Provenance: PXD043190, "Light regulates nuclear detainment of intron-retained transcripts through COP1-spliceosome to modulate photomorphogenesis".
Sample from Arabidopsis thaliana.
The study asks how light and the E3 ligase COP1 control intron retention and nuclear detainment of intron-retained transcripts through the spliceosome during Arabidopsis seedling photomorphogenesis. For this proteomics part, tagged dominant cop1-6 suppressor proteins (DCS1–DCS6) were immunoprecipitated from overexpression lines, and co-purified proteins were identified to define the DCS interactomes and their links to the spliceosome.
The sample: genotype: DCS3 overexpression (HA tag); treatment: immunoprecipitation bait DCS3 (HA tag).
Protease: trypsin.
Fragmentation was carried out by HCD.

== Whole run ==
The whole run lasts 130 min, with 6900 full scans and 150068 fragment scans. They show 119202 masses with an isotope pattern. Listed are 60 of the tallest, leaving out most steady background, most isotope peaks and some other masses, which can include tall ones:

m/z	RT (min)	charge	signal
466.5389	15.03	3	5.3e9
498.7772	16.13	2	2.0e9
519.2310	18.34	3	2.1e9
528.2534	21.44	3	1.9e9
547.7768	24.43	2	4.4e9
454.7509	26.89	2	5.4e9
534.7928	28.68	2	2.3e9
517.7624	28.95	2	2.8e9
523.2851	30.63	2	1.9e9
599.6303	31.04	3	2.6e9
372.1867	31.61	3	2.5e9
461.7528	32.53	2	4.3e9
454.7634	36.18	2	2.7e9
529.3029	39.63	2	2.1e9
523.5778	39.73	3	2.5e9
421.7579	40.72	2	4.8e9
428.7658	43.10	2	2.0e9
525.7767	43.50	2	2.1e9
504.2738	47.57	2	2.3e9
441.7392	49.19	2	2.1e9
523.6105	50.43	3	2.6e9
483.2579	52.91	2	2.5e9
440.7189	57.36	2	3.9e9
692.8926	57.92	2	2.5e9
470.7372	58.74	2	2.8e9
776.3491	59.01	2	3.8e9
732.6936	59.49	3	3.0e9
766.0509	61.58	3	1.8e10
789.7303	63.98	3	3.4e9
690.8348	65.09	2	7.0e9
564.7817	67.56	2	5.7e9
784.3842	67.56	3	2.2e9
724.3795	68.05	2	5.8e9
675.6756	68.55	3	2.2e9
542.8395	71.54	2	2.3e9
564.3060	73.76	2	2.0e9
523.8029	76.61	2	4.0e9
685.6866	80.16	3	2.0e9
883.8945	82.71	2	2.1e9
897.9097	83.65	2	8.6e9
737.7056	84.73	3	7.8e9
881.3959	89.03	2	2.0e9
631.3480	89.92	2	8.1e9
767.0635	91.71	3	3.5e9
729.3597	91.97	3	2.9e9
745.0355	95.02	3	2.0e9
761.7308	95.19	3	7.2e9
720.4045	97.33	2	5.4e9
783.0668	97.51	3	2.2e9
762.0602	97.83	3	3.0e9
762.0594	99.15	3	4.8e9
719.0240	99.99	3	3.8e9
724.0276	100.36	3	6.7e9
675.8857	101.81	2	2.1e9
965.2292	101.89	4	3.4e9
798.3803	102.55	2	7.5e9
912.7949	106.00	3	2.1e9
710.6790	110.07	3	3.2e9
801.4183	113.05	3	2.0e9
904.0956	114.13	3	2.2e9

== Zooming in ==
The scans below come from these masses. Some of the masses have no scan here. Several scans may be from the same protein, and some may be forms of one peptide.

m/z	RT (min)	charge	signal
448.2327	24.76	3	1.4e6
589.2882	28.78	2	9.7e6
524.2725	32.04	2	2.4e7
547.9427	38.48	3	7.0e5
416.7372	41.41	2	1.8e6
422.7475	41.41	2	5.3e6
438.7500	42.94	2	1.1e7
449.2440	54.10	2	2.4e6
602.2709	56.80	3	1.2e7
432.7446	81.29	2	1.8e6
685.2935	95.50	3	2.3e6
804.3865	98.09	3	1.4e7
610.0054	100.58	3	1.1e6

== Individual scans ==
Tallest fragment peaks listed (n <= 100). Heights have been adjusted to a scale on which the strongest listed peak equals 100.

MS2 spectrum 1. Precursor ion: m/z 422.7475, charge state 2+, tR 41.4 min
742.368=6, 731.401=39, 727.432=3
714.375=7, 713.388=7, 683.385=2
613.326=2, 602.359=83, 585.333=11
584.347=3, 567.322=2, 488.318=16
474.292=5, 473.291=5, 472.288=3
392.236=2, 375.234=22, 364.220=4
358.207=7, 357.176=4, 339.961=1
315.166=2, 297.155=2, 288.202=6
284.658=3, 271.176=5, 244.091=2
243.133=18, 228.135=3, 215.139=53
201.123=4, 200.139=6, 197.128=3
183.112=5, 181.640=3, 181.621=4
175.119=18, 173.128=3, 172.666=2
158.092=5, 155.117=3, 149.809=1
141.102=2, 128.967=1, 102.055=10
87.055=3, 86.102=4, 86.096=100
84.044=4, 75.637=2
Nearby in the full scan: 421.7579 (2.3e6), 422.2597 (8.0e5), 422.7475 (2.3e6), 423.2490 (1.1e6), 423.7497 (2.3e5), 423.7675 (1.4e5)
Likeliest peptide: LENLSLR (0.95)
Ion assignments: {"imm(L/I)": 86.096, "y(5)+": 602.359, "a(2)+": 215.139, "y(6)+": 731.401, "y(3)+": 375.234, "b(2)+": 243.133, "y(1)+": 175.119, "y(4)+": 488.318, "y(5)-NH3+": 585.333, "imm(E)": 102.055, "y(6)-NH3+": 714.375, "y(6)-H2O+": 713.388, "y(3)-NH3+": 358.207, "int. NL-CO": 200.139, "y(2)+": 288.202, "y(2)-NH3+": 271.176, "int. LS-H2O": 183.112, "y(1)-NH3+": 158.092, "b(3)+": 357.176, "int. LS": 201.123, "imm(E-H2O)": 84.044, "int. LS-CO": 173.128, "int. NL": 228.135, "imm(N)": 87.055, "y(5)-H2O+": 584.347, "int. NLS-H2O": 297.155, "int. NLS": 315.166, "int. EN": 244.091}

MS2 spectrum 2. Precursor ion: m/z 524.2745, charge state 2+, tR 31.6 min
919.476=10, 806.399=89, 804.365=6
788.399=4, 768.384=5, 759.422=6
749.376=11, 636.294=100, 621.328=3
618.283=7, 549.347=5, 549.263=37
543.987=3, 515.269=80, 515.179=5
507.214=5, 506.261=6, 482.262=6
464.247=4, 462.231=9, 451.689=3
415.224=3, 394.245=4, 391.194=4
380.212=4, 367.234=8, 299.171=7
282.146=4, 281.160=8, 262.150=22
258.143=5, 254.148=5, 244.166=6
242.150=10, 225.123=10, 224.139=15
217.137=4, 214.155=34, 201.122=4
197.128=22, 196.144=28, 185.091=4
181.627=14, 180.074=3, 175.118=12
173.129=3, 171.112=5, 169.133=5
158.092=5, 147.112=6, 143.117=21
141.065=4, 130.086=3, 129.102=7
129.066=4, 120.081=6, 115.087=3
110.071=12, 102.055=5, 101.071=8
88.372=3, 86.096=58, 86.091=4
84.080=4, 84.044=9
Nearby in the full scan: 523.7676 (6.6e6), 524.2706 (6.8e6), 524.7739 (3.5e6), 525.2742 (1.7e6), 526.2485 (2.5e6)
Likeliest peptide: QLGLSSAESR (0.99)
Ion assignments: {"y(6)+": 636.294, "y(8)+": 806.399, "precursor-H2O++": 515.269, "imm(L/I)": 86.096, "y(5)+": 549.263, "a(2)+": 214.155, "y(2)+": 262.150, "int. LG-CO": 143.117, "b(2)-H2O+": 224.139, "y(1)+": 175.118, "y(7)+": 749.376, "b(2)+": 242.150, "b(2)-NH3+": 225.123, "y(9)+": 919.476, "imm(E-H2O)": 84.044, "y(4)+": 462.231, "b(3)-H2O+": 281.160, "a(1)+": 101.071, "y(6)-H2O+": 618.283, "b(3)+": 299.171, "b(5)-NH3+": 482.262, "imm(E)": 102.055, "int. LG": 171.112, "int. GLS": 258.143, "y(1)-NH3+": 158.092, "b(8)-H2O+": 768.384, "b(4)-H2O+": 394.245, "b(3)-NH3+": 282.146, "int. LS": 201.122, "y(3)+": 391.194, "int. LS-CO": 173.129}

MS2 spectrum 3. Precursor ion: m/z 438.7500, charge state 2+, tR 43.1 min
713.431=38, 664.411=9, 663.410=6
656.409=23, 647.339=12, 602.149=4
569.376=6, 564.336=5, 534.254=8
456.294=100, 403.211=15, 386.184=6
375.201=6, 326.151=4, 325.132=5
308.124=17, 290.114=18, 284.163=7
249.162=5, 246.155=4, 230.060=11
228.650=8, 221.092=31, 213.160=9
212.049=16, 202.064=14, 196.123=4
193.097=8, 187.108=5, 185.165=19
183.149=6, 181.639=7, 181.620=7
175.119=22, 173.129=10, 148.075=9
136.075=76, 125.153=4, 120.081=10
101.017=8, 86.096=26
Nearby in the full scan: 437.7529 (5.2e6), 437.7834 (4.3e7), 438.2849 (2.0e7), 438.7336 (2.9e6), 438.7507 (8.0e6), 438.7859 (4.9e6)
Likeliest peptide: YGSIPIAR (0.99)
Ion assignments: {"y(4)+": 456.294, "imm(Y)": 136.075, "y(7)+": 713.431, "b(2)+": 221.092, "imm(L/I)": 86.096, "y(6)+": 656.409, "y(1)+": 175.119, "b(3)-H2O+": 290.114, "b(3)+": 308.124, "y(4)++": 228.650, "a(2)+": 193.097, "y(5)+": 569.376, "y(2)+": 246.155}

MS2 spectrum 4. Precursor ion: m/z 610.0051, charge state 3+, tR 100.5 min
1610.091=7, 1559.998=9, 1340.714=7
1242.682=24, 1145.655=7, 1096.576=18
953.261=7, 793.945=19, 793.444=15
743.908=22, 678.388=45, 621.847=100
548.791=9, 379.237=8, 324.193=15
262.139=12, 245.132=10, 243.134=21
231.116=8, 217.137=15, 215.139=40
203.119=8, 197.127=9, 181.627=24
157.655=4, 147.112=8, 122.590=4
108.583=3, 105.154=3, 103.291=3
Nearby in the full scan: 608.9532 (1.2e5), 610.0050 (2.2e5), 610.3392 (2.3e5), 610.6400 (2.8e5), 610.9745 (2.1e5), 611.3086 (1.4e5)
Likeliest peptide: ELVMLPLQRPELFDK (0.90)
Ion assignments: {"y(10)++": 621.847, "y(11)++": 678.388, "a(2)+": 215.139, "y(10)+": 1242.682, "y(12)++": 743.908, "b(2)+": 243.134, "y(13)++ isotope": 793.945, "int. ML-CO": 217.137, "b(3)-H2O+": 324.193, "y(13)++": 793.444, "y(2)+": 262.139, "int. ML": 245.132, "int. VM": 231.116, "y(1)+": 147.112}

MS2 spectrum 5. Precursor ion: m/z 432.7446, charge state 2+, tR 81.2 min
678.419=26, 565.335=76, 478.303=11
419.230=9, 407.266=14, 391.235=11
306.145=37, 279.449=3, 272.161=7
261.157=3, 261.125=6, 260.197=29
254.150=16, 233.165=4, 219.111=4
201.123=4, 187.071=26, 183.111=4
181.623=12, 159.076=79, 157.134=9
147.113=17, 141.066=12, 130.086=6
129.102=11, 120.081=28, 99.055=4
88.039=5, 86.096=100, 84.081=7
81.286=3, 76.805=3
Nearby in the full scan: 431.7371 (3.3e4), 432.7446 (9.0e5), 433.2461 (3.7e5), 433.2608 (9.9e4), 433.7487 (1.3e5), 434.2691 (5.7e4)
Likeliest peptide: DAISAFLK (0.99)
Ion assignments: {"imm(L/I)": 86.096, "a(2)+": 159.076, "y(5)+": 565.335, "int. SAF": 306.145, "y(2)+": 260.197, "imm(F)": 120.081, "y(6)+": 678.419, "b(2)+": 187.071, "y(1)+": 147.113, "y(3)+": 407.266, "y(1)-H2O+": 129.102, "y(4)+": 478.303, "int. ISAF": 419.230, "imm(K-NH3)": 84.081, "a(3)+": 272.161, "y(1)-NH3+": 130.086, "a(1)+": 88.039, "int. AF": 219.111, "int. IS": 201.123, "int. IS-H2O": 183.111}

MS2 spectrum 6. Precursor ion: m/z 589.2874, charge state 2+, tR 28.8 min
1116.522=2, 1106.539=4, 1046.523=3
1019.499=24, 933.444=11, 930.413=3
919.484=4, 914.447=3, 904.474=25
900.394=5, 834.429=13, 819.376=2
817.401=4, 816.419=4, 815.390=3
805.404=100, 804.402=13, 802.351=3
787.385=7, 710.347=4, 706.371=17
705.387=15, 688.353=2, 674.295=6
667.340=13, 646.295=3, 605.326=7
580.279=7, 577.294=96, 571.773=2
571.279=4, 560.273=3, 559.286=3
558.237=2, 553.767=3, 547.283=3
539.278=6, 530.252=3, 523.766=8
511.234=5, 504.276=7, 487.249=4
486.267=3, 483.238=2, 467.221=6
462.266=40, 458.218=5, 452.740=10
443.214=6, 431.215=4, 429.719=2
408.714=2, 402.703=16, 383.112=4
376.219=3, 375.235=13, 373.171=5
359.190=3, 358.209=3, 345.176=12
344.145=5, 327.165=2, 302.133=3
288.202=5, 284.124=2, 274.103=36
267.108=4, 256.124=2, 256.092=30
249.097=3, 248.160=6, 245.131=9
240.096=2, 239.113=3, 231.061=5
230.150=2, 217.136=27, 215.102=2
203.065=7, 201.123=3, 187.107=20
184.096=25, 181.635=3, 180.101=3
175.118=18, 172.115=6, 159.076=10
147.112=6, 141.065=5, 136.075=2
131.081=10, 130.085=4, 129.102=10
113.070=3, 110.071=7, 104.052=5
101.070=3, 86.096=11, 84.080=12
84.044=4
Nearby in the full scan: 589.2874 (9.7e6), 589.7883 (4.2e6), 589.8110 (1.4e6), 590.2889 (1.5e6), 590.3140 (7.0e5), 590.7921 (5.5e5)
Likeliest peptide: DDIQTTEVTR (0.99)
Ion assignments: {"y(1)+": 175.118, "y(6)+": 706.371, "y(7)+": 834.429, "y(3)+": 375.235, "y(6)-NH3++": 345.176, "imm(L/I)": 86.096, "precursor-H2O++": 580.279, "a(2)+": 203.065, "y(4)+": 504.276, "y(5)+": 605.326, "b(6)+": 674.295, "b(3)+": 344.145, "b(2)+": 231.061, "y(4)-NH3+": 487.249, "y(7)-H2O+": 816.419, "imm(E-H2O)": 84.044, "y(7)-NH3+": 817.401, "y(4)-H2O+": 486.267, "y(3)-NH3+": 358.209, "imm(Q)": 101.070, "y(7)-H2O++": 408.714}

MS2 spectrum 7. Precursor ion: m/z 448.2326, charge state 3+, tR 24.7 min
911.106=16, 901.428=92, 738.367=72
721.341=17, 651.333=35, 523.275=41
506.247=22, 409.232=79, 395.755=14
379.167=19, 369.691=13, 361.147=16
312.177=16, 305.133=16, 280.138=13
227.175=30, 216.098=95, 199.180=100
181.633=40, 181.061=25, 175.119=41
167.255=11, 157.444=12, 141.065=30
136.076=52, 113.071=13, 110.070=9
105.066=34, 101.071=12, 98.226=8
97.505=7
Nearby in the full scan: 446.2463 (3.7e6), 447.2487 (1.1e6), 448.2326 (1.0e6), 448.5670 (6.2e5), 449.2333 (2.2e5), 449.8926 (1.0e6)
Likeliest peptide: LLSQYSQNPHR (0.99)
Ion assignments: {"a(2)+": 199.180, "int. SQ": 216.098, "y(7)+": 901.428, "y(3)+": 409.232, "y(6)+": 738.367, "imm(Y)": 136.076, "y(1)+": 175.119, "y(4)+": 523.275, "y(5)+": 651.333, "b(2)+": 227.175, "y(4)-NH3+": 506.247, "y(6)-NH3+": 721.341, "y(2)+": 312.177, "y(6)++": 369.691, "imm(Q)": 101.071, "imm(H)": 110.070}

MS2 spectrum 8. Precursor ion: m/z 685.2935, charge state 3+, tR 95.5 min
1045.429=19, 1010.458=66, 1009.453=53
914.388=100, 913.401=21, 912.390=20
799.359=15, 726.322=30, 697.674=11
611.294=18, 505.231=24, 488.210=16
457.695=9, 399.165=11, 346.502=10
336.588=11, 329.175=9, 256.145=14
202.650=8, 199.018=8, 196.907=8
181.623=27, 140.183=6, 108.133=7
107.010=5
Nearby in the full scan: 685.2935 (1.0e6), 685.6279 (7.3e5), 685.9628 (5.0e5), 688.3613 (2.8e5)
Likeliest peptide: SRDEPVDDMPWDYWSR (0.90)
Ion assignments: {"b(8)+": 914.388, "y(7)+ isotope": 1010.458, "y(7)+": 1009.453, "y(5)+": 726.322, "y(7)++": 505.231, "b(9)+": 1045.429, "y(4)+": 611.294, "b(4)+": 488.210, "b(7)+": 799.359, "int. PWD": 399.165, "b(8)++": 457.695}

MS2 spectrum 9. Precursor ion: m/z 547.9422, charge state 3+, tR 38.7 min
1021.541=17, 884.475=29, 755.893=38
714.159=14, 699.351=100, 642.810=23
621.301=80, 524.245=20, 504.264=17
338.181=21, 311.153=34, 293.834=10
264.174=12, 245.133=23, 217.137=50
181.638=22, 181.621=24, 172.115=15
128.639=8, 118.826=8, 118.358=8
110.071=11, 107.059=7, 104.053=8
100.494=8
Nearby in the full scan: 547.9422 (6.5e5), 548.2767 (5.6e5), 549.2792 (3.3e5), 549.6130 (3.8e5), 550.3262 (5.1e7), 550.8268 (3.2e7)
Likeliest peptide: MLLTRPDGHPGEYR (0.99)
Ion assignments: {"y(12)++": 699.351, "y(5)+": 621.301, "a(2)+": 217.137, "y(13)++": 755.893, "y(5)++": 311.153, "b(8)+": 884.475, "b(2)+": 245.133, "y(11)++": 642.810, "y(2)+": 338.181, "y(4)+": 524.245, "y(13)+++": 504.264, "imm(H)": 110.071, "imm(M)": 104.053}

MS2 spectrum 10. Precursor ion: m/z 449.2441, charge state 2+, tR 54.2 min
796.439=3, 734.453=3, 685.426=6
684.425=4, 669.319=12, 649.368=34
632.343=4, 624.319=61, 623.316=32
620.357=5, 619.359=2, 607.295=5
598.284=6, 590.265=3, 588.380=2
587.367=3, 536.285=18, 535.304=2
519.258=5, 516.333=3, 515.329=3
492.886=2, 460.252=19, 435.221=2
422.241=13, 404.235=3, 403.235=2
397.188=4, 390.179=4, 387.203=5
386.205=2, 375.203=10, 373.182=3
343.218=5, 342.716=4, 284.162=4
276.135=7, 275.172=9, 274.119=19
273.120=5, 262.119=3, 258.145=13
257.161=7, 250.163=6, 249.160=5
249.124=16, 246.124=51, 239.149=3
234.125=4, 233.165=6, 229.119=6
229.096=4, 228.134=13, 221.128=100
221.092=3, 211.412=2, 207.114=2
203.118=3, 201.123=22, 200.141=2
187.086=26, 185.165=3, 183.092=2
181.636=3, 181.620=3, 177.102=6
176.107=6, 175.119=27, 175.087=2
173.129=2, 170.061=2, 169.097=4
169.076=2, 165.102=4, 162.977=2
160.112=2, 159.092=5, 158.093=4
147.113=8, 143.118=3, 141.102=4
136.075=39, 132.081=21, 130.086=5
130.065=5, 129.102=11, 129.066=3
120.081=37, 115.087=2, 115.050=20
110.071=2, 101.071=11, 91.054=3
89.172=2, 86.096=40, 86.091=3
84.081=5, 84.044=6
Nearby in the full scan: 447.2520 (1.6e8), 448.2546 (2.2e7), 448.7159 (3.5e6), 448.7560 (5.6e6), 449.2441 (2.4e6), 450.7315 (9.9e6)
Likeliest peptide: TFINFQK (0.99)
Ion assignments: {"a(2)+": 221.128, "imm(L/I)": 86.096, "imm(F)": 120.081, "y(5)+": 649.368, "b(5)+": 623.316, "y(4)+": 536.285, "b(2)+": 249.124, "y(3)+": 422.241, "y(2)-NH3+": 258.145, "imm(Q)": 101.071, "y(1)-H2O+": 129.102, "int. FIN": 375.203, "y(2)+": 275.172, "y(1)+": 147.113, "y(2)-H2O+": 257.161, "imm(Q-NH3)": 84.044, "y(4)-NH3+": 519.258, "y(1)-NH3+": 130.086, "imm(K-NH3)": 84.081, "int. NFQ": 390.179, "y(5)-NH3+": 632.343, "y(6)+": 796.439}

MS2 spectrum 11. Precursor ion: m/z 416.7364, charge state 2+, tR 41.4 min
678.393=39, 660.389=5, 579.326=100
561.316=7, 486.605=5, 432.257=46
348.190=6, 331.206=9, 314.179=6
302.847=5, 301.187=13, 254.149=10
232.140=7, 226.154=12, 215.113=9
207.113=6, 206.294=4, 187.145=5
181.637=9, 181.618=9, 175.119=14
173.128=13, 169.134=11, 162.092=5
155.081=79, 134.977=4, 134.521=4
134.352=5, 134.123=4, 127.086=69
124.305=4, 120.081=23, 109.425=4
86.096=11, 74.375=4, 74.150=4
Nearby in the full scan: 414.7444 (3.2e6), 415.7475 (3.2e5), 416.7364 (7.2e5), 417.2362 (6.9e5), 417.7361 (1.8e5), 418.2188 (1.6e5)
Likeliest peptide: GPVFTVGR (0.99)
Ion assignments: {"y(5)+": 579.326, "b(2)+": 155.081, "a(2)+": 127.086, "y(4)+": 432.257, "y(6)+": 678.393, "imm(F)": 120.081, "y(1)+": 175.119, "a(3)+": 226.154, "b(3)+": 254.149, "y(2)-NH3+": 215.113, "y(3)+": 331.206, "y(5)-H2O+": 561.316, "y(2)+": 232.140, "y(3)-NH3+": 314.179, "int. VFT": 348.190, "y(6)-H2O+": 660.389}

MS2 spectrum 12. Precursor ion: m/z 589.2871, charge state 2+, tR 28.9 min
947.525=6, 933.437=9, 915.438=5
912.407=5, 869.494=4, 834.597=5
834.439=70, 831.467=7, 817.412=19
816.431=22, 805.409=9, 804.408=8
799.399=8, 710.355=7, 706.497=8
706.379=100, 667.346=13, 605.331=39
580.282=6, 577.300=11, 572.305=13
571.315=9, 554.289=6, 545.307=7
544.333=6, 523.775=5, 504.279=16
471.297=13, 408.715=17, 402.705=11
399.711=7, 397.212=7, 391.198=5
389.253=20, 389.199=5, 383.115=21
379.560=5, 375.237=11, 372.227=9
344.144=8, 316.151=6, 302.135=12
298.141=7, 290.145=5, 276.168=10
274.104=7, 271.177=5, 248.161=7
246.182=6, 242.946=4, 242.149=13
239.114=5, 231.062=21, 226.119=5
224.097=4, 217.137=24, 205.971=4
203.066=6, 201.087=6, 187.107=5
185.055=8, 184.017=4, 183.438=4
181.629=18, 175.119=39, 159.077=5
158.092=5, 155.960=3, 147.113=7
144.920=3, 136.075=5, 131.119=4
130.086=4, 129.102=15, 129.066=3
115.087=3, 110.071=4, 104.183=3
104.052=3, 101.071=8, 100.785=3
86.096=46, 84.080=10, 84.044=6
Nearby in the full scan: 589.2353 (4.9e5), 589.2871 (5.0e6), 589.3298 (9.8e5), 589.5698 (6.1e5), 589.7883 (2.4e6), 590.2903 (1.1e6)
The same precursor as scan 6 and at about the same time. Recurring here: scan 6's b(2)+, b(3)+, y(1)+, y(3)+, y(4)+, y(5)+, y(6)+ and y(7)+.
Likeliest peptide: DDIQTTEVTR (0.99)
Ion assignments: {"y(6)+": 706.379, "y(7)+": 834.439, "imm(L/I)": 86.096, "y(5)+": 605.331, "y(1)+": 175.119, "y(7)-H2O+": 816.431, "b(2)+": 231.062, "y(7)-NH3+": 817.412, "y(7)-H2O++": 408.715, "y(4)+": 504.279, "int. IQ": 242.149, "y(3)+": 375.237, "y(2)+": 276.168, "imm(Q)": 101.071, "b(3)+": 344.144, "a(3)+": 316.151, "y(8)+": 947.525, "precursor-H2O++": 580.282, "imm(E-H2O)": 84.044, "a(2)+": 203.066, "y(1)-NH3+": 158.092}

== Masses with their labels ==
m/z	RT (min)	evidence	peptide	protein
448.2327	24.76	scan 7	LLSQYSQNPHR	AAA+ ATPase domain-containing protein (A0A178UYB6)
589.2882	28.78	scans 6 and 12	DDIQTTEVTR	SS4
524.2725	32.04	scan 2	QLGLSSAESR	SS4
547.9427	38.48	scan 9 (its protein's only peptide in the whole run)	MLLTRPDGHPGEYR	TBL24 (rests on one peptide)
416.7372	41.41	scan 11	GPVFTVGR	AAA+ ATPase domain-containing protein (A0A178UYB6)
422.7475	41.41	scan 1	LENLSLR	SS4 (or a close relative)
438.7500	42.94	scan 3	YGSIPIAR	SS4
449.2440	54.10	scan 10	TFINFQK	Large ribosomal subunit protein uL10c (A0A384KKH5)
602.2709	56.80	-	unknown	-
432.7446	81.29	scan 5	DAISAFLK	SS4
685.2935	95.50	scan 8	SRDEPVDDMPWDYWSR	SS4
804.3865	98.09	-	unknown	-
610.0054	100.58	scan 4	ELVMLPLQRPELFDK	AAA+ ATPase domain-containing protein (A0A178UYB6)

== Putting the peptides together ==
- Scans 1, 2, 3, 5, 6, 8 and 12: 6 peptides of Probable starch synthase 4, chloroplastic/amyloplastic (SS4, Q0WVX5). These scans cover residues 122-131, 287-293, 463-478, 525-532, 831-840 and 941-948 of its 1040 residues. 1 of the peptides could also come from a close relative.
- Scans 4, 7 and 11: 3 peptides of AAA+ ATPase domain-containing protein (At4g02480, A0A178UYB6). These scans cover residues 148-158, 162-169 and 977-991 of its 1265 residues.